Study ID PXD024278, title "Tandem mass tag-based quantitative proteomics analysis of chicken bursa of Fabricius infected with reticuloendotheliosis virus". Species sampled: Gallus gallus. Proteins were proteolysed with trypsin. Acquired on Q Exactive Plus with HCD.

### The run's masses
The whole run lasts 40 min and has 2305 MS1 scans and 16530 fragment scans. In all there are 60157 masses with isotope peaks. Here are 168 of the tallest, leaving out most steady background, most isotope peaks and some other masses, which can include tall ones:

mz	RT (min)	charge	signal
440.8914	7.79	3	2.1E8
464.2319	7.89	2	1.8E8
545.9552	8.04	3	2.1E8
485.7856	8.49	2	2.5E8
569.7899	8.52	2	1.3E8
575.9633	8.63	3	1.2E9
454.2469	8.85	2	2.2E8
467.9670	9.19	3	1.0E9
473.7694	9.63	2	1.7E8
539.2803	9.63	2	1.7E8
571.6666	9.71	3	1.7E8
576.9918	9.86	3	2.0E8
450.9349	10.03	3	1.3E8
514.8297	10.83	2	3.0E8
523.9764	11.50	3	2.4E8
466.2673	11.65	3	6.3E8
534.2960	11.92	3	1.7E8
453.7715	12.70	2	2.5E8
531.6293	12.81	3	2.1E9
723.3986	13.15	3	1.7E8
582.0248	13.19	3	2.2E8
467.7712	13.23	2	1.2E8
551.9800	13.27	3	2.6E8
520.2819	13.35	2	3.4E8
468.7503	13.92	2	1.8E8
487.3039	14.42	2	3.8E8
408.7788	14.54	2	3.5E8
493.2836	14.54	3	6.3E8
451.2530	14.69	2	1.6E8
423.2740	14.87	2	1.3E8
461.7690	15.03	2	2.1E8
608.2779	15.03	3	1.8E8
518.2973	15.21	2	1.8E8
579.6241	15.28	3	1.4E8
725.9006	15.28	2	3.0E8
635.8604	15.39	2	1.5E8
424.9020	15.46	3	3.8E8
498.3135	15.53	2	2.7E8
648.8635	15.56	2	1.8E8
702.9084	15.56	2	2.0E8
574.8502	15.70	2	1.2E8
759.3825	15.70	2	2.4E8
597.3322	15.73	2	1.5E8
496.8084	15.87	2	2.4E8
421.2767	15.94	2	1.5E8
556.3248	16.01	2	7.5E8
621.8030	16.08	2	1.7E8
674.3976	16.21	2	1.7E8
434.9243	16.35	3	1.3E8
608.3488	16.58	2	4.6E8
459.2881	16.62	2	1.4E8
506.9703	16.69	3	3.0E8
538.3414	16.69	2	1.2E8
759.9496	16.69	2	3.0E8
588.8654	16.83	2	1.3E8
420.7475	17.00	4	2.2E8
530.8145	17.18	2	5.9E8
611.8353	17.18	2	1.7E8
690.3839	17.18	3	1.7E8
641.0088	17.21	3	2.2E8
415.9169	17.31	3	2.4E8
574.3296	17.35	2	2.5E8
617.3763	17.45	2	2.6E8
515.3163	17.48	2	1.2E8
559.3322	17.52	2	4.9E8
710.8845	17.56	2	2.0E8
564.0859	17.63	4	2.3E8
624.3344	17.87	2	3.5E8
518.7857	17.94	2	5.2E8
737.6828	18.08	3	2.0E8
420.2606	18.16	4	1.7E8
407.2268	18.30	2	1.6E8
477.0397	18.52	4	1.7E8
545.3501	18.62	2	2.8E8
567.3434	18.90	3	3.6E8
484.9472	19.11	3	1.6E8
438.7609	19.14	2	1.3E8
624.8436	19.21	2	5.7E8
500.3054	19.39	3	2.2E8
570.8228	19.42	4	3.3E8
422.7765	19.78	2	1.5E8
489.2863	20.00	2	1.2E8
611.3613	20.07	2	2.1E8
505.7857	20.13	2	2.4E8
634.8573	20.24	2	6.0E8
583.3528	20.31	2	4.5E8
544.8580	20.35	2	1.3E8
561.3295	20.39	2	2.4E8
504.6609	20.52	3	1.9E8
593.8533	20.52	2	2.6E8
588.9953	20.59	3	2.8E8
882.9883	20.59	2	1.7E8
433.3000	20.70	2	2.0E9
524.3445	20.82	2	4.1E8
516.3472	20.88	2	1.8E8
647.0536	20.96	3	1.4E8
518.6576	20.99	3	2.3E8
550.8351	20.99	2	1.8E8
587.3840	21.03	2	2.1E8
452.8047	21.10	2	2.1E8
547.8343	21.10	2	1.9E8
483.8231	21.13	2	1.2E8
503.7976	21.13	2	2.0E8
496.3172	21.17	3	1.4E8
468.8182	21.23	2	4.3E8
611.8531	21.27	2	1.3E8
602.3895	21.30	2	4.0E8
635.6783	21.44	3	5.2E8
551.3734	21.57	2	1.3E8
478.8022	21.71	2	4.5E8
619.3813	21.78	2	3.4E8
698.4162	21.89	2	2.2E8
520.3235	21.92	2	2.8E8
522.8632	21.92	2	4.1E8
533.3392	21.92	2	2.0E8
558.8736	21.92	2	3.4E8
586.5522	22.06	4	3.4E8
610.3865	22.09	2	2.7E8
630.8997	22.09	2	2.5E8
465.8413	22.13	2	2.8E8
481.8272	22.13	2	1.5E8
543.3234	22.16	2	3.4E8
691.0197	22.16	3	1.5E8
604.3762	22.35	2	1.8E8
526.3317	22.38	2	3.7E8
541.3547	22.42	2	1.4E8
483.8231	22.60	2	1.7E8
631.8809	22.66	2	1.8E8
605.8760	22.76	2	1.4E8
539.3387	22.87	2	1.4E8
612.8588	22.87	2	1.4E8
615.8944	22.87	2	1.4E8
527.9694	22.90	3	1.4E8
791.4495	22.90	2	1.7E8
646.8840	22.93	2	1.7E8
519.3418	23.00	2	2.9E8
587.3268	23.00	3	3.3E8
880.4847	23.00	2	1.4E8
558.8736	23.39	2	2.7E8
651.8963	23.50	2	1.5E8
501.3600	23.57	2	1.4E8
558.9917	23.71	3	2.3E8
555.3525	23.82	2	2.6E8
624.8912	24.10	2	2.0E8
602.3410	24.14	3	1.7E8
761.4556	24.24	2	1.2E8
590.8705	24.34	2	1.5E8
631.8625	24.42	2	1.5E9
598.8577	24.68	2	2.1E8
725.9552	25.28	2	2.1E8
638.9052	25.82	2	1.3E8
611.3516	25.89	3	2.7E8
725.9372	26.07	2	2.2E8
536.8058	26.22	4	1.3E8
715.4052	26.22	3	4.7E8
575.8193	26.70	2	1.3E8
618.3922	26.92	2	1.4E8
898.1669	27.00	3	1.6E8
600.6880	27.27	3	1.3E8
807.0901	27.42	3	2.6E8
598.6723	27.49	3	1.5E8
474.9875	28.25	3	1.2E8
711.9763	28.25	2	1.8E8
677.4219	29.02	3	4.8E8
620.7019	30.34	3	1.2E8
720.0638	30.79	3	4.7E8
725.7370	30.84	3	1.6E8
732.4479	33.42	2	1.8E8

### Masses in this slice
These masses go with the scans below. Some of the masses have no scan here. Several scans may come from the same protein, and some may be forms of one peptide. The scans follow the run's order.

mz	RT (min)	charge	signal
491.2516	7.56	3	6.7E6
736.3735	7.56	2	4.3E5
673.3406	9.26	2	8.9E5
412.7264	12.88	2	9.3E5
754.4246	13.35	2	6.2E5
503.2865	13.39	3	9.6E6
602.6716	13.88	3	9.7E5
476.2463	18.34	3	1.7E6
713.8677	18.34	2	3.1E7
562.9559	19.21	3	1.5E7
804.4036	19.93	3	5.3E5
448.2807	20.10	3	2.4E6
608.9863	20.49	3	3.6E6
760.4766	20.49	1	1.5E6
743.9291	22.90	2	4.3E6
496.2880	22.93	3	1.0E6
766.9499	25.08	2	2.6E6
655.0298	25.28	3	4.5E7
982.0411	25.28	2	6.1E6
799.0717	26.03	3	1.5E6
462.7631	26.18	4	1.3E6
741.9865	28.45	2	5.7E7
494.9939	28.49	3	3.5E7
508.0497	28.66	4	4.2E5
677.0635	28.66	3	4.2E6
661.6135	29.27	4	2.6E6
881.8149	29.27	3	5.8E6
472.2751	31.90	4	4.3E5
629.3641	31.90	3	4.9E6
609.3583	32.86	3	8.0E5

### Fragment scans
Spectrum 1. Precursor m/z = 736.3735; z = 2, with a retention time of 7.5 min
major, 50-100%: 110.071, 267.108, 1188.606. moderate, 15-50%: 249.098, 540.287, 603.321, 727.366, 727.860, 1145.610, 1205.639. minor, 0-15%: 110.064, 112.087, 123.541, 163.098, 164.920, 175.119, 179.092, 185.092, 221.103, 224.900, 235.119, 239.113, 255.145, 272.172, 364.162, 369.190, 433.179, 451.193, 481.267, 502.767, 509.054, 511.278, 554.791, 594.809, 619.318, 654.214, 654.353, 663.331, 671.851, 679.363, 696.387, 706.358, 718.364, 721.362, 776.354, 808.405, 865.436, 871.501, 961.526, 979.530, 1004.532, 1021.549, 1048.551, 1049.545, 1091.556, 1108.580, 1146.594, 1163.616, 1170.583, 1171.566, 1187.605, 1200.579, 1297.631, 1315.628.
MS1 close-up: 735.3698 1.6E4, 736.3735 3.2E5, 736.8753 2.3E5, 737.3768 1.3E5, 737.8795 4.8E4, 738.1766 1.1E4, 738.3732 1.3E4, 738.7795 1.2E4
What each peak is: 175.119 = y1 +R, 272.172 = y2 +P, 540.287 = y5 +PGN, 696.387 = y6 +R, 1021.549 = y9 +PVE, 511.278 = y9(2+), 1108.580 = y10 +S, 554.791 = y10(2+), 1205.639 = y11 +P, 603.321 = y11(2+), 671.851 = y12(2+) +H, 267.108 = b2 +(ac)-SH, 364.162 = b3 +P, 451.193 = b4 +S, 776.354 = b7 +PVE, 1200.579 = b11, 1297.631 = b12 +P, 255.145 = y2-NH3, 369.190 = y3-NH3, 679.363 = y6-NH3, 808.405 = y7-NH3, 1004.532 = y9-NH3, 502.767 = y9-NH3(2+), 1091.556 = y10-NH3, 1188.606 = y11-NH3, 594.809 = y11-NH3(2+), 663.331 = y12-NH3(2+), 249.098 = b2-H2O, 433.179 = b4-H2O, 239.113 = a2, 727.366 = p-H2O(2+), 727.860 = p-NH3(2+), 185.092 = int PS, 235.119 = int HP, 110.071 = immonium H, 112.087 = immonium R-NH3
Plausible peptides:
1. (ac)-SHPSPVERPGNPR 0.99
Source protein: Peptidyl-prolyl cis-trans isomerase D (PPID, E1BXG9)

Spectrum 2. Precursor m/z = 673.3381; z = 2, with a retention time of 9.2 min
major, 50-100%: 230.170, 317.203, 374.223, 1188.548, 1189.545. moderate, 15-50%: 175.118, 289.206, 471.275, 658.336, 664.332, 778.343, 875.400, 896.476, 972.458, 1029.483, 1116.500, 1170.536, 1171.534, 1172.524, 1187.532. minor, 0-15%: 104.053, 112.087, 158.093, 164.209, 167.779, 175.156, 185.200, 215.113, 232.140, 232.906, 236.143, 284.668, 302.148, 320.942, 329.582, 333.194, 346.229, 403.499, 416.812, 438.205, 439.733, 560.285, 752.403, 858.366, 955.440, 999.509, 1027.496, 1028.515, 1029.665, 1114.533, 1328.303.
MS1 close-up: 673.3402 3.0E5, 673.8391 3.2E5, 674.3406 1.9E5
What each peak is: 175.118 = y1 +R, 232.140 = y2 +G, 778.343 = y8, 875.400 = y9 +P, 438.205 = y9(2+), 972.458 = y10 +P, 1029.483 = y11 +G, 317.203 = b1 +(tmt)-S, 374.223 = b2 +G, 471.275 = b3 +P, 752.403 = b6 +PPS, 896.476 = b8 +SG, 1027.496 = b9 +M, 1114.533 = b10 +S, 158.093 = y1-NH3, 215.113 = y2-NH3, 302.148 = y3-NH3, 858.366 = y9-NH3, 955.440 = y10-NH3, 289.206 = a1, 346.229 = a2, 999.509 = a9, 664.332 = p-H2O(2+), 104.053 = immonium M, 112.087 = immonium R-NH3, 230.170 = whole tag
Plausible peptides:
1. (tmt)-SGPPPSSGMSGR 0.99
Source protein: SWAN ribonucleoprotein (Q6XD56)

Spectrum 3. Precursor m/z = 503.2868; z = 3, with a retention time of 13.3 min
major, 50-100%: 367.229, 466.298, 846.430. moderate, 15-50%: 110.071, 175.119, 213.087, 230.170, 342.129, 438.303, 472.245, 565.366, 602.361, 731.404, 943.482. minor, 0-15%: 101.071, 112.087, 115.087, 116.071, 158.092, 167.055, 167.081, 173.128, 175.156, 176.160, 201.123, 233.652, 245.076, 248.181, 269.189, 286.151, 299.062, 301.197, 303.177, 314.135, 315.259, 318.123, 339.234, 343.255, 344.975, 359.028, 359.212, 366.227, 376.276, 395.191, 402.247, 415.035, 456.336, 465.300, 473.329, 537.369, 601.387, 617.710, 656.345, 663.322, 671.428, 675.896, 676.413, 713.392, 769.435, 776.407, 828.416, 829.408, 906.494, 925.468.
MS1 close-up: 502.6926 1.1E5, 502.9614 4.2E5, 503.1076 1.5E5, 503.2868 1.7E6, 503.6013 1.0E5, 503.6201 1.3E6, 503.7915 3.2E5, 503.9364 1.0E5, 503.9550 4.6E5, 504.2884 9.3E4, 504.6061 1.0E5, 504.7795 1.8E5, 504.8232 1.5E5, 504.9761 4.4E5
What each peak is: 175.119 = y1 +R, 303.177 = y2 +Q, 402.247 = y3 +V, 602.361 = y5 +VT, 731.404 = y6 +E, 846.430 = y7 +N(deam), 943.482 = y8 +P, 472.245 = y8(2+), 367.229 = b1 +(tmt)-H, 466.298 = b2 +V, 233.652 = b2(2+), 565.366 = b3 +V, 906.494 = b6 +PN(deam)E, 158.092 = y1-NH3, 286.151 = y2-NH3, 713.392 = y6-H2O, 828.416 = y7-H2O, 829.408 = y7-NH3, 925.468 = y8-H2O, 339.234 = a1, 438.303 = a2, 537.369 = a3, 173.128 = int VT-CO, 201.123 = int VT, 213.087 = int PN(deam), 245.076 = int N(deam)E, 342.129 = int PN(deam)E, 101.071 = immonium Q, 110.071 = immonium H, 112.087 = immonium R-NH3, 230.170 = whole tag
Plausible peptides:
1. (tmt)-HVVPN(deam)EVTVQR 0.99
Source protein: Gelsolin (GSN, O93510)

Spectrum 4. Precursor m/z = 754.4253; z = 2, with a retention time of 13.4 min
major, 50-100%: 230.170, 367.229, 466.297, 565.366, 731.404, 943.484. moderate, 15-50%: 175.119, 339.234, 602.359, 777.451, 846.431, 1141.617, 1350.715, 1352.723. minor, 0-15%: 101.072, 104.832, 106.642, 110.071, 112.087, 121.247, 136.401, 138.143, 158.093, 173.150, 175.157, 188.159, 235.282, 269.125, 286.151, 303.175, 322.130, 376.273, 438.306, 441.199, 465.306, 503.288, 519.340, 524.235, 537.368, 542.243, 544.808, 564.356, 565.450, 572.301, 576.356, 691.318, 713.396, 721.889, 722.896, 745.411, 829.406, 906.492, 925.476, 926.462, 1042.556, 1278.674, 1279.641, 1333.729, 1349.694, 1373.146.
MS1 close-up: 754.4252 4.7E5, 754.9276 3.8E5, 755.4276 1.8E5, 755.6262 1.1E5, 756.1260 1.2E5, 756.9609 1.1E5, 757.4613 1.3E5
The same neutral mass as scan 3, at another charge and at about the same time. Recurring here: scan 3's b3, b6, y1, y2, y5, y6, y7 and y8.
What each peak is: 175.119 = y1 +R, 303.175 = y2 +Q, 503.288 = y4 +TV, 602.359 = y5 +V, 731.404 = y6 +E, 846.431 = y7 +N(deam), 943.484 = y8 +P, 1042.556 = y9 +V, 1141.617 = y10 +V, 367.229 = b1 +(tmt)-H, 466.297 = b2 +V, 565.366 = b3 +V, 777.451 = b5 +PN(deam), 906.492 = b6 +E, 1333.729 = b10, 158.093 = y1-NH3, 286.151 = y2-NH3, 713.396 = y6-H2O, 829.406 = y7-NH3, 925.476 = y8-H2O, 926.462 = y8-NH3, 339.234 = a1, 438.306 = a2, 537.368 = a3, 745.411 = p-H2O(2+), 441.199 = int VPN(deam)E, 542.243 = int PN(deam)EVT, 101.072 = immonium Q, 110.071 = immonium H, 112.087 = immonium R-NH3, 230.170 = whole tag
Plausible peptides:
1. (tmt)-HVVPN(deam)EVTVQR 0.99
Source protein: Gelsolin (GSN, O93510)

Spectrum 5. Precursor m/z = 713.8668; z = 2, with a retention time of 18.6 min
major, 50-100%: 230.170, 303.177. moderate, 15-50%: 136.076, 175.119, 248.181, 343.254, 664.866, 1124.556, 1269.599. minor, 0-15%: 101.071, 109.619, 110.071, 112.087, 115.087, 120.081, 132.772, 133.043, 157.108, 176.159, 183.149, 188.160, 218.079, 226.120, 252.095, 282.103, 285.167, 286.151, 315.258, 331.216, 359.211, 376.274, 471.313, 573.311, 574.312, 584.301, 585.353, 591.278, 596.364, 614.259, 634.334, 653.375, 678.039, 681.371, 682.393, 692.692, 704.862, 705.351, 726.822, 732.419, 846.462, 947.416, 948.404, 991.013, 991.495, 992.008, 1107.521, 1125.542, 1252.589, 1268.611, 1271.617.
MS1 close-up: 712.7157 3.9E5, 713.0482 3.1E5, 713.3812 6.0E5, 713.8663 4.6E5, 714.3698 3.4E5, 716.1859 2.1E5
What each peak is: 175.119 = y1 +R, 303.177 = y2 +Q, 343.254 = b1 +(tmt)-L, 471.313 = b2 +Q, 585.353 = b3 +N, 732.419 = b4 +F, 846.462 = b5 +N, 1124.556 = b7 +YD, 157.108 = y1-H2O, 285.167 = y2-H2O, 286.151 = y2-NH3, 1107.521 = b7-NH3, 315.258 = a1, 704.862 = p-H2O(2+), 705.351 = p-NH3(2+), 101.071 = immonium Q, 112.087 = immonium R-NH3, 120.081 = immonium F, 136.076 = immonium Y, 230.170 = whole tag
Plausible peptides:
1. (tmt)-LQNFNYDQR 0.99
Source protein: SWAN ribonucleoprotein (Q6XD56)

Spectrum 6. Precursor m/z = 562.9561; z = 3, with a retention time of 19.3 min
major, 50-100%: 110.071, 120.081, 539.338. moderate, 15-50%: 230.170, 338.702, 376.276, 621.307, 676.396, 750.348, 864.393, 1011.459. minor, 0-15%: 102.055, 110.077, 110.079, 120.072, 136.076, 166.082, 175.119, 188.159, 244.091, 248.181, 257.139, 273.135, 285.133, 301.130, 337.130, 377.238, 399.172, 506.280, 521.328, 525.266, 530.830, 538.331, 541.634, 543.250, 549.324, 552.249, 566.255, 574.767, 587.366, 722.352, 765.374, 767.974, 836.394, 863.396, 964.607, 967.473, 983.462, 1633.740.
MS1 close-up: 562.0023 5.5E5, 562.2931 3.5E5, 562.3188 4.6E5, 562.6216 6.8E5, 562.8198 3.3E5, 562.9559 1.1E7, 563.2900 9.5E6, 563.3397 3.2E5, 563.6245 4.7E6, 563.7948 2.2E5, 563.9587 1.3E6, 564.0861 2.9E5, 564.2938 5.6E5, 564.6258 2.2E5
What each peak is: 376.276 = y1 +K(tmt), 539.338 = y2 +Y, 676.396 = y3 +H, 338.702 = y3(2+), 377.238 = b1 +(tmt)-F, 506.280 = b2 +E, 621.307 = b3 +D, 750.348 = b4 +E, 864.393 = b5 +N, 1011.459 = b6 +F, 574.767 = b7(2+) +H, 521.328 = y2-H2O, 525.266 = y6-NH3(2+), 566.255 = b7-NH3(2+), 722.352 = a4, 836.394 = a5, 983.462 = a6, 244.091 = int EN, 257.139 = int FH-CO, 273.135 = int HY-CO, 285.133 = int FH, 301.130 = int HY, 102.055 = immonium E, 110.071 = immonium H, 120.081 = immonium F, 136.076 = immonium Y, 230.170 = whole tag
Plausible peptides:
1. (tmt)-FEDENFHYK(tmt) 0.99
Source protein: Peptidyl-prolyl cis-trans isomerase D (PPID, E1BXG9)

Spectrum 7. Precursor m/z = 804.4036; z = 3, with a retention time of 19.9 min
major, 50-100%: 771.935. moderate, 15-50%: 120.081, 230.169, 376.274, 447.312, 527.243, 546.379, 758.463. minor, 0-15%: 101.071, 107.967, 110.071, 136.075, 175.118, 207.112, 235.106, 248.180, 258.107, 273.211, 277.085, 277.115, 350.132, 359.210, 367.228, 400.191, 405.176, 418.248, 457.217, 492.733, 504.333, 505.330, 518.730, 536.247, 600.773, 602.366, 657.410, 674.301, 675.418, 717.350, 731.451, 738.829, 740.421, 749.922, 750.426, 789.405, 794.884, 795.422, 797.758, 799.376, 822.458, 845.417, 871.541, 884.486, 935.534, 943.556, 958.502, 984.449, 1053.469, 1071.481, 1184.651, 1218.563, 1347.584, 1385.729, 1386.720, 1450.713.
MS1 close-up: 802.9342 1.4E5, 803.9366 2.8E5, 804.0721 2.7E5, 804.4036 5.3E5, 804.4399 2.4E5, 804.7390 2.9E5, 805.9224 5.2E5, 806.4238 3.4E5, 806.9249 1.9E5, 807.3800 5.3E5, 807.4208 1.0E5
What each peak is: 376.274 = y1 +K(tmt), 447.312 = y2 +A, 546.379 = y3 +V, 675.418 = y4 +E, 822.458 = y5 +M(ox), 935.534 = y6 +I, 367.228 = b1 +(tmt)-H, 799.376 = b5, 400.191 = b5(2+), 457.217 = b6(2+) +N, 984.449 = b7 +A, 492.733 = b7(2+), 1071.481 = b8 +S, 536.247 = b8(2+), 1218.563 = b9 +F, 1347.584 = b10 +E, 674.301 = b10(2+), 794.884 = b12(2+) +QI, 657.410 = y4-H2O, 758.463 = y5-CH4SO, 871.541 = y6-CH4SO, 1053.469 = b8-H2O, 527.243 = b8-H2O(2+), 600.773 = b9-H2O(2+), 207.112 = int SF-CO, 235.106 = int SF, 258.107 = int EQ, 277.085 = int M(ox)E, 277.115 = int FE, 405.176 = int FEQ, 101.071 = immonium Q, 110.071 = immonium H, 120.081 = immonium F, 230.169 = whole tag
Plausible peptides:
1. (tmt)-HTSEDNASFEQIM(ox)EVAK(tmt) isolated at M+1 0.99
Source protein: DiGeorge syndrome critical region 14 (DGCR14, A0A8V0ZV89)

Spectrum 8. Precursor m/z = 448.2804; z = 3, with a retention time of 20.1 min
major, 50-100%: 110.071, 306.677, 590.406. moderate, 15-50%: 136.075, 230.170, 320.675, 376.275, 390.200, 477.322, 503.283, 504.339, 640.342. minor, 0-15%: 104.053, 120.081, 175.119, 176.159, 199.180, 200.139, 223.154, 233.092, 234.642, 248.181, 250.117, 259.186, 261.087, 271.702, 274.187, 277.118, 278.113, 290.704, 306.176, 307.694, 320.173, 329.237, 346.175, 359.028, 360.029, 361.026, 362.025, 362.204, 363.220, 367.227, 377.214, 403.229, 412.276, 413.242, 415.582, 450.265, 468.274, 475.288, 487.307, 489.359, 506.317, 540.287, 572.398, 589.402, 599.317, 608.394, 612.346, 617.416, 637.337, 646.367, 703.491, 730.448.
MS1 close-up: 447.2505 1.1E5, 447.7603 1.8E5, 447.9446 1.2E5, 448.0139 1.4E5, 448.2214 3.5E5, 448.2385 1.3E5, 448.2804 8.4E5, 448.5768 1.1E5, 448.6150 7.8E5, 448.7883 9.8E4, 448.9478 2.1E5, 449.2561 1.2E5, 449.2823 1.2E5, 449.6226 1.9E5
What each peak is: 376.275 = y1 +K(tmt), 477.322 = y2 +T, 590.406 = y3 +L, 703.491 = y4 +I, 390.200 = b1 +(tmt)-C(cam), 503.283 = b2 +L, 640.342 = b3 +H, 320.675 = b3(2+), 377.214 = b4(2+) +I, 572.398 = y3-H2O, 362.204 = a1, 475.288 = a2, 612.346 = a3, 110.071 = immonium H, 230.170 = whole tag
Plausible peptides:
1. (tmt)-C(cam)LHILTK(tmt) 0.99
Source protein: Coatomer subunit gamma (COPG2, A0A8V0XLV1)

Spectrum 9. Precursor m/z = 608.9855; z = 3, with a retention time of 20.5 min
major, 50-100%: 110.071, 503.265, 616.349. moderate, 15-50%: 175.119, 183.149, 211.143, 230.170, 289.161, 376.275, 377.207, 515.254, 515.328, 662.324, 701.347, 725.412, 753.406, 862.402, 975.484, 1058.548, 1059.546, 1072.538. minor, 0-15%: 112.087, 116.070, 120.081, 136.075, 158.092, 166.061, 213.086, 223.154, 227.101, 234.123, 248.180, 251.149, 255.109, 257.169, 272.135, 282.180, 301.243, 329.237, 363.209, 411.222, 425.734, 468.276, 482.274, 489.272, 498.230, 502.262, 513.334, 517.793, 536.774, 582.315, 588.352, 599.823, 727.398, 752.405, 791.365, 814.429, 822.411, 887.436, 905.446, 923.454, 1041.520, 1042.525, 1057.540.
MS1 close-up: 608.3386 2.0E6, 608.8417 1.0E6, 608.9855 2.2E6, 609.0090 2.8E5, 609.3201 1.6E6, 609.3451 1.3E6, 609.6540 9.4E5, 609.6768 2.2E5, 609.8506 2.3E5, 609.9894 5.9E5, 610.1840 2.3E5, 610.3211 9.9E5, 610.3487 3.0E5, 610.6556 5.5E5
What each peak is: 175.119 = y1 +R, 289.161 = y2 +N, 515.254 = y4 +PE, 662.324 = y5 +F, 791.365 = y6 +E, 862.402 = y7 +A, 975.484 = y8 +L, 1072.538 = y9 +P, 536.774 = y9(2+), 503.265 = b3 +(tmt)-GTD, 616.349 = b4 +L, 753.406 = b5 +H, 377.207 = b5(2+), 425.734 = b6(2+) +P, 482.274 = b7(2+) +L, 517.793 = b8(2+) +A, 582.315 = b9(2+) +E, 158.092 = y1-NH3, 272.135 = y2-NH3, 498.230 = y4-NH3, 588.352 = a4, 725.412 = a5, 183.149 = int PL-CO, 211.143 = int PL, 223.154 = int LH-CO, 227.101 = int PE, 251.149 = int LH, 282.180 = int PLA, 411.222 = int PLAE, 110.071 = immonium H, 112.087 = immonium R-NH3, 120.081 = immonium F, 230.170 = whole tag
Plausible peptides:
1. (tmt)-GTDLHPLAEFPENR 0.99
Source protein: 5'-(N(7)-methylguanosine 5'-triphospho)-[mRNA] hydrolase (DCP1B, A0A3Q2U9U1)

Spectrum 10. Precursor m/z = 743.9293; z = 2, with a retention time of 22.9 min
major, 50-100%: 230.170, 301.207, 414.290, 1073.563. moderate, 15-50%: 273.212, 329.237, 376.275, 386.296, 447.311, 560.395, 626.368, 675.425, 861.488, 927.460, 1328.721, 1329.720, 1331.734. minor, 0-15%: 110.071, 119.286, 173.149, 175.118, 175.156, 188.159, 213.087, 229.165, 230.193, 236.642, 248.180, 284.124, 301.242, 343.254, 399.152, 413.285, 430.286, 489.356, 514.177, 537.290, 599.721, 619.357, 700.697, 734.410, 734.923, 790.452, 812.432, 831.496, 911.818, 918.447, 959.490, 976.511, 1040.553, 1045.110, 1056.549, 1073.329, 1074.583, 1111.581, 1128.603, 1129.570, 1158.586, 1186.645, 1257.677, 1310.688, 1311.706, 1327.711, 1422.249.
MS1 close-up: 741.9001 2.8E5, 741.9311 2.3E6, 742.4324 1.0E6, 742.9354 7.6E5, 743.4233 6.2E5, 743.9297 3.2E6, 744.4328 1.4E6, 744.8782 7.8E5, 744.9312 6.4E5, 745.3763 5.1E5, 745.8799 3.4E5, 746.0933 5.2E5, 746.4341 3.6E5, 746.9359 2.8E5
What each peak is: 376.275 = y1 +K(tmt), 447.311 = y2 +A, 560.395 = y3 +L, 675.425 = y4 +D, 790.452 = y5 +D, 861.488 = y6 +A, 976.511 = y7 +D, 1073.563 = y8 +P, 537.290 = y8(2+), 1186.645 = y9 +L, 301.207 = b1 +(tmt)-A, 414.290 = b2 +L, 626.368 = b4 +PD, 812.432 = b6 +AD, 927.460 = b7 +D, 1040.553 = b8 +L, 1111.581 = b9 +A, 430.286 = y2-NH3, 959.490 = y7-NH3, 1056.549 = y8-NH3, 273.212 = a1, 386.296 = a2, 734.923 = p-H2O(2+), 213.087 = int PD, 284.124 = int PDA, 399.152 = int PDAD, 514.177 = int PDADD, 230.170 = whole tag
Plausible peptides:
1. (tmt)-ALPDADDLAK(tmt) 0.99
Source protein: Dynamin-like GTPase OPA1, mitochondrial (OPA1, Q5F499)

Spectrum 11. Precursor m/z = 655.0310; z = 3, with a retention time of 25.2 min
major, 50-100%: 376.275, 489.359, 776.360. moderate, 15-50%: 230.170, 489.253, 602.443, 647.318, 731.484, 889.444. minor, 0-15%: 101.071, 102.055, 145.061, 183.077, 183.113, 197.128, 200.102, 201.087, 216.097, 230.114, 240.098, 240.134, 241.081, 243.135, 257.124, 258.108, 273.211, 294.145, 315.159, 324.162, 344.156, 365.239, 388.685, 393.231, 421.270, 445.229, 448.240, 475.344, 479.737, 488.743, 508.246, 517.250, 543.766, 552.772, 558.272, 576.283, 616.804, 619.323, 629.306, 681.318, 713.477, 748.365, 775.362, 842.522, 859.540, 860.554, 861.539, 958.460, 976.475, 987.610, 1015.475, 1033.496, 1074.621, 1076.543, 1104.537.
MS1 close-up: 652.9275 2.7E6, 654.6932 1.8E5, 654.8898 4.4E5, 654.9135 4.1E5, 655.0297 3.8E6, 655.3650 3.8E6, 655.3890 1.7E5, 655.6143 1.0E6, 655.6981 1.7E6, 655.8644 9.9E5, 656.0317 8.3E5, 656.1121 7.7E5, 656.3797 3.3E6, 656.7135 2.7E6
What each peak is: 376.275 = y1 +K(tmt), 489.359 = y2 +L, 602.443 = y3 +L, 731.484 = y4 +E, 859.540 = y5 +Q, 987.610 = y7 +GA, 489.253 = b3 +(tmt)-GSN(deam), 576.283 = b4 +S, 647.318 = b5 +A, 776.360 = b6 +E, 889.444 = b7 +L, 976.475 = b8 +S, 1033.496 = b9 +G, 1104.537 = b10 +A, 713.477 = y4-H2O, 842.522 = y5-NH3, 421.270 = y5-H2O(2+), 558.272 = b4-H2O, 629.306 = b5-H2O, 958.460 = b8-H2O, 619.323 = a5, 748.365 = a6, 1076.543 = a10, 145.061 = int SG, 183.077 = int AE-H2O, 200.102 = int AQ, 201.087 = int AE, 216.097 = int SGA, 230.114 = int QE-CO, 240.098 = int QE-H2O, 243.135 = int EL, 257.124 = int GAQ, 258.108 = int QE, 344.156 = int SGAQ, 101.071 = immonium Q, 102.055 = immonium E, 230.170 = whole tag
Plausible peptides:
1. (tmt)-GSN(deam)SAELSGAQELLK(tmt) 0.95
Source protein: Gelsolin (GSN, O93510)

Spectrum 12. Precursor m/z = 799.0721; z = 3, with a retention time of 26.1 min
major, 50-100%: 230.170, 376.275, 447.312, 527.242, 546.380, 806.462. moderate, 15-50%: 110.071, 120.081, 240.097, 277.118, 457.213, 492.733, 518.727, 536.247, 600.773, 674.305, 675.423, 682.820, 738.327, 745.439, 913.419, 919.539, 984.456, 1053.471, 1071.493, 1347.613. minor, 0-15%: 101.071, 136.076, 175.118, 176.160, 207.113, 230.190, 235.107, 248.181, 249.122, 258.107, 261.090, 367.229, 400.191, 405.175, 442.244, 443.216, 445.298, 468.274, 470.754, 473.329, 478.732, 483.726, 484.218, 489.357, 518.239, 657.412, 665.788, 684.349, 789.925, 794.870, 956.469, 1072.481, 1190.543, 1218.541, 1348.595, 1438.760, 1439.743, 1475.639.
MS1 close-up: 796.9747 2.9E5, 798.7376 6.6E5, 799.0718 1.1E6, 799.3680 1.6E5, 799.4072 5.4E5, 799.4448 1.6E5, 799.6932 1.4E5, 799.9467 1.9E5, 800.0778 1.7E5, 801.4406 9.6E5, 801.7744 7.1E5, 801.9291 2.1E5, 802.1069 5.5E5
What each peak is: 376.275 = y1 +K(tmt), 447.312 = y2 +A, 546.380 = y3 +V, 675.423 = y4 +E, 806.462 = y5 +M, 919.539 = y6 +I, 367.229 = b1 +(tmt)-H, 468.274 = b2 +T, 684.349 = b4 +SE, 400.191 = b5(2+) +D, 913.419 = b6 +N, 457.213 = b6(2+), 984.456 = b7 +A, 492.733 = b7(2+), 1071.493 = b8 +S, 536.247 = b8(2+), 1218.541 = b9 +F, 1347.613 = b10 +E, 674.305 = b10(2+), 1475.639 = b11 +Q, 738.327 = b11(2+), 794.870 = b12(2+) +I, 657.412 = y4-H2O, 483.726 = b7-H2O(2+), 484.218 = b7-NH3(2+), 1053.471 = b8-H2O, 527.242 = b8-H2O(2+), 600.773 = b9-H2O(2+), 665.788 = b10-NH3(2+), 207.113 = int SF-CO, 235.107 = int SF, 240.097 = int EQ-H2O, 249.122 = int FE-CO, 258.107 = int EQ, 261.090 = int ME, 277.118 = int FE, 405.175 = int FEQ, 101.071 = immonium Q, 110.071 = immonium H, 120.081 = immonium F, 230.170 = whole tag
Plausible peptides:
1. (tmt)-HTSEDNASFEQIMEVAK(tmt) isolated at M+1 0.99
Source protein: DiGeorge syndrome critical region 14 (DGCR14, A0A8V0ZV89)

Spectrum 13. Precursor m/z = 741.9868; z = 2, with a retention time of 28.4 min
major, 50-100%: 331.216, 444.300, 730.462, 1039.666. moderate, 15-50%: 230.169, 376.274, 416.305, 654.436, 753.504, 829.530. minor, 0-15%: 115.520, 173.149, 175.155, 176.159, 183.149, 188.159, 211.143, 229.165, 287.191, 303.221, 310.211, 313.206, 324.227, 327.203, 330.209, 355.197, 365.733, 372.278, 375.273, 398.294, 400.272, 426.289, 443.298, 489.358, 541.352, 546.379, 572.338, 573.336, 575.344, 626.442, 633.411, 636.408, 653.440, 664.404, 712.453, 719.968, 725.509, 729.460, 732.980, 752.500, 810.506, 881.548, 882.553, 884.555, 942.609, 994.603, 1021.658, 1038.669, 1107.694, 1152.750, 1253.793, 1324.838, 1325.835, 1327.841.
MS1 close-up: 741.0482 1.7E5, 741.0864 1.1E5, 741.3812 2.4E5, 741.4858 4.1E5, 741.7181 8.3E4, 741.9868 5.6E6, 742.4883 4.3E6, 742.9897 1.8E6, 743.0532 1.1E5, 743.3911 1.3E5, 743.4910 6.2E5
What each peak is: 376.274 = y1 +K(tmt), 489.358 = y2 +I, 546.379 = y3 +G, 633.411 = y4 +S, 730.462 = y5 +P, 365.733 = y5(2+), 829.530 = y6 +V, 942.609 = y7 +I, 1039.666 = y8 +P, 1152.750 = y9 +I, 331.216 = b1 +(tmt)-T, 444.300 = b2 +I, 541.352 = b3 +P, 654.436 = b4 +I, 753.504 = b5 +V, 994.603 = b8 +PSG, 1107.694 = b9 +I, 712.453 = y5-H2O, 1021.658 = y8-H2O, 426.289 = b2-H2O, 303.221 = a1, 416.305 = a2, 626.442 = a4, 725.509 = a5, 732.980 = p-H2O(2+), 183.149 = int IP-CO, 211.143 = int IP, 310.211 = int PIV, 324.227 = int IPI, 355.197 = int PSGI, 230.169 = whole tag
Plausible peptides:
1. (tmt)-TIPIVPSGIK(tmt) 0.99
Source protein: Lumican (LUM, P51890)

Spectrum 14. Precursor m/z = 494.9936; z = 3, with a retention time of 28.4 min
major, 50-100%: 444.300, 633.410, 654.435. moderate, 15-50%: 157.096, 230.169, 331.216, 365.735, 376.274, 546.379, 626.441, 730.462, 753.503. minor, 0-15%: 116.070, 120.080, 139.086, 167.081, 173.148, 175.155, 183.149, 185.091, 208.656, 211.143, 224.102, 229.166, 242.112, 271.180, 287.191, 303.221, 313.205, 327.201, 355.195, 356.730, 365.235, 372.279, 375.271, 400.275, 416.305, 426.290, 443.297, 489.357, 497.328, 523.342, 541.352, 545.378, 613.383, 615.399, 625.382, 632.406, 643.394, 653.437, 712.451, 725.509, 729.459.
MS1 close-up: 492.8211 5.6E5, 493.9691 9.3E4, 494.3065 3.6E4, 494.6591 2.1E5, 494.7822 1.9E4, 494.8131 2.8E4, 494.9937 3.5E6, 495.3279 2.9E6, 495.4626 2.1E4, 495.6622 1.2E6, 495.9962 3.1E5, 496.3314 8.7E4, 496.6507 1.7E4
Same neutral mass as scan 13, at another charge and at about the same time. Recurring here: scan 13's b4, b5, y1, y2, y3, y4, y5 and y5(2+).
What each peak is: 376.274 = y1 +K(tmt), 489.357 = y2 +I, 546.379 = y3 +G, 633.410 = y4 +S, 730.462 = y5 +P, 365.735 = y5(2+), 331.216 = b1 +(tmt)-T, 444.300 = b2 +I, 541.352 = b3 +P, 654.435 = b4 +I, 753.503 = b5 +V, 615.399 = y4-H2O, 712.451 = y5-H2O, 356.730 = y5-H2O(2+), 426.290 = b2-H2O, 523.342 = b3-H2O, 303.221 = a1, 416.305 = a2, 626.441 = a4, 725.509 = a5, 157.096 = int PS-CO, 167.081 = int PS-H2O, 183.149 = int IP-CO, 185.091 = int PS, 211.143 = int IP, 224.102 = int PSG-H2O, 242.112 = int PSG, 355.195 = int PSGI, 230.169 = whole tag
Plausible peptides:
1. (tmt)-TIPIVPSGIK(tmt) 0.99
Source protein: Lumican (LUM, P51890)

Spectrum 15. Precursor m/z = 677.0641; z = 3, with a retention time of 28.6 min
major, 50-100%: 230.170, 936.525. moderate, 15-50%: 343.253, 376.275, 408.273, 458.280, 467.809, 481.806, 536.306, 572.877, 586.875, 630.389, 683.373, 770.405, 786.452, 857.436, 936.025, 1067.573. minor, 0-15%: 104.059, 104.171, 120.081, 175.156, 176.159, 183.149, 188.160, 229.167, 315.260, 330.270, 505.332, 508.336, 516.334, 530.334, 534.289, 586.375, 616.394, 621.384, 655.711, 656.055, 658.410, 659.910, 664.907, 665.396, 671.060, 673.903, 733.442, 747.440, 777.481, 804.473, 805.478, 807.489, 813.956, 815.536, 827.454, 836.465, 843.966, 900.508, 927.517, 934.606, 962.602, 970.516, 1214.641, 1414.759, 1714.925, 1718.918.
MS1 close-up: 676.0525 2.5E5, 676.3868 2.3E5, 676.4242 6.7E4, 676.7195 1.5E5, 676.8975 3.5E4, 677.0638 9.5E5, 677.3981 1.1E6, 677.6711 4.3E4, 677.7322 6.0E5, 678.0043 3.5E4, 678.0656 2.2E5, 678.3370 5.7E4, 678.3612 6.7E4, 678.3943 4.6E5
What each peak is: 376.275 = y1 +K(tmt), 536.306 = y2 +C(cam), 683.373 = y3 +F, 770.405 = y4 +S, 857.436 = y5 +S, 970.516 = y6 +L, 1067.573 = y7 +P, 534.289 = y7(2+), 1214.641 = y8 +F, 786.452 = y9(2+) +K(tmt), 843.966 = y10(2+) +N(deam), 343.253 = b1 +(tmt)-I, 458.280 = b2 +N(deam), 815.536 = b3 +K(tmt), 408.273 = b3(2+), 962.602 = b4 +F, 481.806 = b4(2+), 530.334 = b5(2+) +P, 586.875 = b6(2+) +L, 630.389 = b7(2+) +S, 673.903 = b8(2+) +S, 747.440 = b9(2+) +F, 827.454 = b10(2+) +C(cam), 621.384 = b7-H2O(2+), 664.907 = b8-H2O(2+), 665.396 = b8-NH3(2+), 315.260 = a1, 934.606 = a4, 671.060 = p-H2O(3+), 505.332 = int K(tmt)F, 120.081 = immonium F, 230.170 = whole tag
Plausible peptides:
1. (tmt)-IN(deam)K(tmt)FPLSSFC(cam)K(tmt) 0.99
Source protein: Lumican (LUM, P51890)

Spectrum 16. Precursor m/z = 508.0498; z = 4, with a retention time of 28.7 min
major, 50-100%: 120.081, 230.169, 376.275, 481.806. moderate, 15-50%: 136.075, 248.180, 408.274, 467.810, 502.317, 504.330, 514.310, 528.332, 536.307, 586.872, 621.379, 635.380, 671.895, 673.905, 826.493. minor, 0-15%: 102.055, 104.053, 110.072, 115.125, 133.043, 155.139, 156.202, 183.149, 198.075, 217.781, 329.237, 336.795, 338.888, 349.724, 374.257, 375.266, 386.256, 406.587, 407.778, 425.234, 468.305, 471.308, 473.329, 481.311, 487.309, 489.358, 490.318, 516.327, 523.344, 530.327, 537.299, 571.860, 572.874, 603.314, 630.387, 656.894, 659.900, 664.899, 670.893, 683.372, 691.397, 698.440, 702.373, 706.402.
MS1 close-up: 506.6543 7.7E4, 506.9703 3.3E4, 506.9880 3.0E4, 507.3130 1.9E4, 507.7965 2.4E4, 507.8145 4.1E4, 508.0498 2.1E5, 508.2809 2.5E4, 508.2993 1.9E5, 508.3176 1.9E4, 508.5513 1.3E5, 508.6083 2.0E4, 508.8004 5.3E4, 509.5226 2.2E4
Same neutral mass as scan 15, in a different charge state and at about the same time. Shared peaks include scan 15's b4(2+), b5(2+), b6(2+), b7(2+), b8(2+), y1, y2 and y3.
What each peak is: 376.275 = y1 +K(tmt), 536.307 = y2 +C(cam), 683.372 = y3 +F, 408.274 = b3(2+) +(tmt)-IN(deam)K(tmt), 481.806 = b4(2+) +F, 530.327 = b5(2+) +P, 586.872 = b6(2+) +L, 630.387 = b7(2+) +S, 673.905 = b8(2+) +S, 621.379 = b7-H2O(2+), 664.899 = b8-H2O(2+), 120.081 = immonium F, 133.043 = immonium C(cam), 230.169 = whole tag
Plausible peptides:
1. (tmt)-IN(deam)K(tmt)FPLSSFC(cam)K(tmt) 0.95
Source protein: Lumican (LUM, P51890)

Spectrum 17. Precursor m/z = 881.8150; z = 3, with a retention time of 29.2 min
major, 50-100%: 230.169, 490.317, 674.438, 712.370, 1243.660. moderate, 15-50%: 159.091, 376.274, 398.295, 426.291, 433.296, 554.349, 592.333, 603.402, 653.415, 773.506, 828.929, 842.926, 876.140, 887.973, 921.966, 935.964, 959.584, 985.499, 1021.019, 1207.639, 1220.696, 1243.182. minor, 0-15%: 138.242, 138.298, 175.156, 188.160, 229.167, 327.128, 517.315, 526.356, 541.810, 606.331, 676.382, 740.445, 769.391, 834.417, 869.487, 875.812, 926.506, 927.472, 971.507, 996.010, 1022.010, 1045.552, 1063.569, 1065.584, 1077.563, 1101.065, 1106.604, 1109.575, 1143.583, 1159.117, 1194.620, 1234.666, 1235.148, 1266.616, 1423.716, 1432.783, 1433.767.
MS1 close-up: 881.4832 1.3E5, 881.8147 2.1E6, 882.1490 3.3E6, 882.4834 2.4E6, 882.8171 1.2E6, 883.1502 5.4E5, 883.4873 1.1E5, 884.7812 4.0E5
What each peak is: 376.274 = y1 +K(tmt), 433.296 = y2 +G, 490.317 = y3 +G, 603.402 = y4 +L, 674.438 = y5 +A, 773.506 = y6 +V, 959.584 = y7 +W, 1220.696 = y9 +NF, 1432.783 = y11 +PD, 887.973 = y14(2+) +GRE, 996.010 = y16(2+) +SE, 1045.552 = y17(2+) +V, 1109.575 = y18(2+) +Q, 1159.117 = y19(2+) +V, 426.291 = b2 +(tmt)-PV, 554.349 = b3 +Q, 653.415 = b4 +V, 740.445 = b5 +S, 869.487 = b6 +E, 926.506 = b7 +G, 541.810 = b8(2+) +R, 606.331 = b9(2+) +E, 712.370 = b11(2+) +PD, 769.391 = b12(2+) +N, 842.926 = b13(2+) +F, 935.964 = b14(2+) +W, 985.499 = b15(2+) +V, 1021.019 = b16(2+) +A, 1077.563 = b17(2+) +L, 1101.065 = y18-NH3(2+), 1065.584 = b8-NH3, 1194.620 = b9-NH3, 834.417 = b13-NH3(2+), 398.295 = a2, 526.356 = a3, 875.812 = p-H2O(3+), 876.140 = p-NH3(3+), 327.128 = int PDN, 159.091 = immonium W, 230.169 = whole tag
Plausible peptides:
1. (tmt)-PVQVSEGREPDNFWVALGGK(tmt) 0.99
Source protein: Gelsolin (GSN, O93510)

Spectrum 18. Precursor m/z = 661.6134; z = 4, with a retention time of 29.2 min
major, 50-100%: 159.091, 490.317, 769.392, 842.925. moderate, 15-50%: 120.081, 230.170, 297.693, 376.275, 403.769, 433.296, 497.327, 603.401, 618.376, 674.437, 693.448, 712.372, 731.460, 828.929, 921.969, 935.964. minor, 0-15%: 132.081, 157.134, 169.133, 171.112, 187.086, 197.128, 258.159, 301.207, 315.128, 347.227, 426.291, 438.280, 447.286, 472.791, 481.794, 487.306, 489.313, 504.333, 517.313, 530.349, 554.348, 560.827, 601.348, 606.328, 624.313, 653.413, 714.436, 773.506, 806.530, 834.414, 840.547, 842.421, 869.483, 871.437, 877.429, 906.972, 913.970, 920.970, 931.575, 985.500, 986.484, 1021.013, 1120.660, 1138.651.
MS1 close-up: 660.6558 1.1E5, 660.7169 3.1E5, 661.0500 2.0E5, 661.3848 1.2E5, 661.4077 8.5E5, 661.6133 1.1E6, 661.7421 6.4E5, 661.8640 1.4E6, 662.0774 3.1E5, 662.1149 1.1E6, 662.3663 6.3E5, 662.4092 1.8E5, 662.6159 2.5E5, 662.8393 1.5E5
The same neutral mass as scan 17, in a different charge state and at about the same time. Shared peaks include that scan's b15(2+), b16(2+), y1, y2, y3, y4, y5 and y6.
What each peak is: 376.275 = y1 +K(tmt), 433.296 = y2 +G, 490.317 = y3 +G, 603.401 = y4 +L, 674.437 = y5 +A, 773.506 = y6 +V, 426.291 = b2 +(tmt)-PV, 554.348 = b3 +Q, 653.413 = b4 +V, 869.483 = b6 +SE, 606.328 = b9(2+) +GRE, 712.372 = b11(2+) +PD, 769.392 = b12(2+) +N, 842.925 = b13(2+) +F, 935.964 = b14(2+) +W, 985.500 = b15(2+) +V, 1021.013 = b16(2+) +A, 834.414 = b13-NH3(2+), 171.112 = int VA, 120.081 = immonium F, 159.091 = immonium W, 230.170 = whole tag
Plausible peptides:
1. (tmt)-PVQVSEGREPDNFWVALGGK(tmt) 0.99
Source protein: Gelsolin (GSN, O93510)

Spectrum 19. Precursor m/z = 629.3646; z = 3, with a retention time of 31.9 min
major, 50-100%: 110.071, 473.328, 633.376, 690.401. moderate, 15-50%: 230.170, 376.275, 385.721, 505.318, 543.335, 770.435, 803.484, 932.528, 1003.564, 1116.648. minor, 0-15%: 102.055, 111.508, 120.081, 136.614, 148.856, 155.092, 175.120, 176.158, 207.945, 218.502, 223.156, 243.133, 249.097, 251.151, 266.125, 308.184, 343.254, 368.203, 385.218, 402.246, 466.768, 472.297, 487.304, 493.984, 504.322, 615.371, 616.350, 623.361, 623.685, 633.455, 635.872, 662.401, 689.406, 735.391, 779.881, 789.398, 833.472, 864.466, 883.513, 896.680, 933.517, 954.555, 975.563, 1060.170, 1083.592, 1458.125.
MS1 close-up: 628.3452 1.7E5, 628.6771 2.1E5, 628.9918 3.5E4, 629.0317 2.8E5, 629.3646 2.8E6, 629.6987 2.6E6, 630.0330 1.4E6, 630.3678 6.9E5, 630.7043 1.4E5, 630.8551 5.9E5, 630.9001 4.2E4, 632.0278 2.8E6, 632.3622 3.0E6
What each peak is: 376.275 = y1 +K(tmt), 505.318 = y2 +E, 633.376 = y3 +Q, 770.435 = y4 +H, 385.721 = y4(2+), 883.513 = y5 +L, 954.555 = y6 +A, 1083.592 = y7 +E, 343.254 = b1 +(tmt)-L, 472.297 = b2 +E, 543.335 = b3 +A, 690.401 = b4 +F, 803.484 = b5 +I, 932.528 = b6 +E, 1003.564 = b7 +A, 1116.648 = b8 +L, 487.304 = y2-H2O, 615.371 = y3-H2O, 616.350 = y3-NH3, 308.184 = y3-H2O(2+), 975.563 = a7, 623.361 = p-H2O(3+), 623.685 = p-NH3(3+), 223.156 = int LH-CO, 243.133 = int IE, 251.151 = int LH, 266.125 = int HQ, 102.055 = immonium E, 110.071 = immonium H, 120.081 = immonium F, 230.170 = whole tag
Plausible peptides:
1. (tmt)-LEAFIEALHQEK(tmt) 0.99
Source protein: Dynamin-like GTPase OPA1, mitochondrial (OPA1, Q5F499)

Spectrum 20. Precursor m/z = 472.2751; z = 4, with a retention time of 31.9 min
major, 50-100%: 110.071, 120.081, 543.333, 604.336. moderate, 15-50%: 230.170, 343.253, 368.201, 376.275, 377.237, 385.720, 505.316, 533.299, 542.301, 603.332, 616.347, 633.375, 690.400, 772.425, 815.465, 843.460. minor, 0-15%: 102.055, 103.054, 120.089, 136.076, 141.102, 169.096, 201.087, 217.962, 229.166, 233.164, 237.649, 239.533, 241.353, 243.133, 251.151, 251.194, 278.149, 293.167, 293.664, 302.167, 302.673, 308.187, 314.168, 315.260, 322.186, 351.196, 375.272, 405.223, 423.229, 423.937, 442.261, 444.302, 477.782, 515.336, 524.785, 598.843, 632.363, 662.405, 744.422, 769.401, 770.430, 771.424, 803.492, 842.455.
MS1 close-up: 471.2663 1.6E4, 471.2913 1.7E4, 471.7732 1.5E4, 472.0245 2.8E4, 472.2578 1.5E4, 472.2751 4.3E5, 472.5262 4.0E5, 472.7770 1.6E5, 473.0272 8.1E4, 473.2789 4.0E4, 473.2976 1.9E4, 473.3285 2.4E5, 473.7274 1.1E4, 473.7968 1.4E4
The same neutral mass as scan 19, in a different charge state and at about the same time. The peaks in common include that scan's b3, b4, b5, y1, y2, y3, y4 and y4(2+).
What each peak is: 376.275 = y1 +K(tmt), 505.316 = y2 +E, 633.375 = y3 +Q, 770.430 = y4 +H, 385.720 = y4(2+), 442.261 = y5(2+) +L, 477.782 = y6(2+) +A, 542.301 = y7(2+) +E, 598.843 = y8(2+) +I, 772.425 = y11(2+) +EAF, 343.253 = b1 +(tmt)-L, 543.333 = b3 +EA, 690.400 = b4 +F, 803.492 = b5 +I, 616.347 = y3-NH3, 308.187 = y3-H2O(2+), 533.299 = y7-H2O(2+), 315.260 = a1, 444.302 = a2, 515.336 = a3, 662.405 = a4, 201.087 = int EA, 243.133 = int IE, 251.151 = int LH, 314.168 = int IEA, 322.186 = int ALH, 102.055 = immonium E, 110.071 = immonium H, 120.081 = immonium F, 230.170 = whole tag
Plausible peptides:
1. (tmt)-LEAFIEALHQEK(tmt) 0.99
Source protein: Dynamin-like GTPase OPA1, mitochondrial (OPA1, Q5F499)

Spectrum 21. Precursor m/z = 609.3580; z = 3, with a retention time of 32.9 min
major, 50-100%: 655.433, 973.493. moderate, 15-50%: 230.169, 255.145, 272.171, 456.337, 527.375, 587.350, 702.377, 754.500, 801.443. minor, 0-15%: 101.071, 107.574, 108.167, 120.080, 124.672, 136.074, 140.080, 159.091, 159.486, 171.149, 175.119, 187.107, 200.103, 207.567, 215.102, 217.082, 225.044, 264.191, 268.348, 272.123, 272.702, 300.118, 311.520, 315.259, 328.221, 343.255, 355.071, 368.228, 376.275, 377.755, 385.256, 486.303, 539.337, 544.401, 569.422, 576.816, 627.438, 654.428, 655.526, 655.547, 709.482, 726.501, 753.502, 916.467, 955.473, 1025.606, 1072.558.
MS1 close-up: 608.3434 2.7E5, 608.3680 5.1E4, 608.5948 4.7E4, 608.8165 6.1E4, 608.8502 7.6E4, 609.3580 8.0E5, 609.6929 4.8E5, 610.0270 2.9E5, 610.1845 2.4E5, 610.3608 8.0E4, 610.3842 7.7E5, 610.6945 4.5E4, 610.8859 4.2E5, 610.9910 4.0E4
What each peak is: 175.119 = y1 +R, 272.171 = y2 +P, 385.256 = y3 +L, 486.303 = y4 +T, 587.350 = y5 +T, 702.377 = y6 +D, 801.443 = y7 +V, 916.467 = y8 +D, 973.493 = y9 +G, 1072.558 = y10 +V, 343.255 = b1 +(tmt)-I, 456.337 = b2 +L, 527.375 = b3 +A, 655.433 = b4 +Q, 754.500 = b5 +V, 255.145 = y2-NH3, 368.228 = y3-NH3, 315.259 = a1, 627.438 = a4, 726.501 = a5, 187.107 = int DV-CO, 200.103 = int AQ, 215.102 = int DV, 217.082 = int DT, 272.123 = int VGD, 101.071 = immonium Q, 230.169 = whole tag
Plausible peptides:
1. (tmt)-ILAQVVGDVDTTLPR 0.99
Source protein: 116 kDa U5 small nuclear ribonucleoprotein component (EFTUD2, Q5F3X4)

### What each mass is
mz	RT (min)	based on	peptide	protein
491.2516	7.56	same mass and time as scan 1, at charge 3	(ac)-SHPSPVERPGNPR	PPID
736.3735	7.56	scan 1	(ac)-SHPSPVERPGNPR	PPID
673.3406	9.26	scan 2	(tmt)-SGPPPSSGMSGR	SWAN ribonucleoprotein (Q6XD56)
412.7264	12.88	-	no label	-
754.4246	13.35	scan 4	(tmt)-HVVPN(deam)EVTVQR	GSN
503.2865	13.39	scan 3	(tmt)-HVVPN(deam)EVTVQR	GSN
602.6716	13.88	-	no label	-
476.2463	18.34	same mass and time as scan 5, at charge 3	(tmt)-LQNFNYDQR	SWAN ribonucleoprotein (Q6XD56)
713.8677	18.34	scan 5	(tmt)-LQNFNYDQR	SWAN ribonucleoprotein (Q6XD56)
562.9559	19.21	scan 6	(tmt)-FEDENFHYK(tmt)	PPID
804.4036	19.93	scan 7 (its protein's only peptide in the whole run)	(tmt)-HTSEDNASFEQIM(ox)EVAK(tmt) isolated at M+1	DGCR14 (rests on one peptide)
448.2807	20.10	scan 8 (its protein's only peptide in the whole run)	(tmt)-C(cam)LHILTK(tmt)	COPG2 (rests on one peptide)
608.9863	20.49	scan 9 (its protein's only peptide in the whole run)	(tmt)-GTDLHPLAEFPENR	DCP1B (rests on one peptide)
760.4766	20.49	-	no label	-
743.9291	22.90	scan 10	(tmt)-ALPDADDLAK(tmt)	OPA1
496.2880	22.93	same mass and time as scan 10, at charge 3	(tmt)-ALPDADDLAK(tmt)	OPA1
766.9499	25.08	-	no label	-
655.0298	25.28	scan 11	(tmt)-GSN(deam)SAELSGAQELLK(tmt)	GSN
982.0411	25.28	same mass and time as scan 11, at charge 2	(tmt)-GSN(deam)SAELSGAQELLK(tmt)	GSN
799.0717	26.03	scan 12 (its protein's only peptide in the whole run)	(tmt)-HTSEDNASFEQIMEVAK(tmt) isolated at M+1	DGCR14 (rests on one peptide)
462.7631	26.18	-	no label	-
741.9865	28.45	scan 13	(tmt)-TIPIVPSGIK(tmt)	LUM
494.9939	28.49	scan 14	(tmt)-TIPIVPSGIK(tmt)	LUM
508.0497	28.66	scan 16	(tmt)-IN(deam)K(tmt)FPLSSFC(cam)K(tmt)	LUM
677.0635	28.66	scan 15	(tmt)-IN(deam)K(tmt)FPLSSFC(cam)K(tmt)	LUM
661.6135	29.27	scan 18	(tmt)-PVQVSEGREPDNFWVALGGK(tmt)	GSN
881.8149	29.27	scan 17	(tmt)-PVQVSEGREPDNFWVALGGK(tmt)	GSN
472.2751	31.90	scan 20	(tmt)-LEAFIEALHQEK(tmt)	OPA1
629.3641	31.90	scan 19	(tmt)-LEAFIEALHQEK(tmt)	OPA1
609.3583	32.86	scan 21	(tmt)-ILAQVVGDVDTTLPR	EFTUD2

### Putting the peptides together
- Scans 1 and 6: 2 peptides of Peptidyl-prolyl cis-trans isomerase D (PPID, E1BXG9). These scans cover residues 2-14 and 103-111 of its 370 residues.
- Scans 2 and 5: 2 peptides of SWAN ribonucleoprotein (Q6XD56). These scans cover residues 105-116 and 522-530 of its 887 residues.
- Scans 3, 4, 11, 17 and 18: 3 peptides of Gelsolin (GSN, O93510). These scans cover residues 174-184, 605-619 and 625-644 of its 778 residues.
- Scans 10, 19 and 20: 2 peptides of Dynamin-like GTPase OPA1, mitochondrial (OPA1, Q5F499). These scans cover residues 154-163 and 966-977 of its 977 residues.
- Scans 13, 14, 15 and 16: 2 peptides of Lumican (LUM, P51890). These scans cover residues 63-72 and 291-301 of its 343 residues.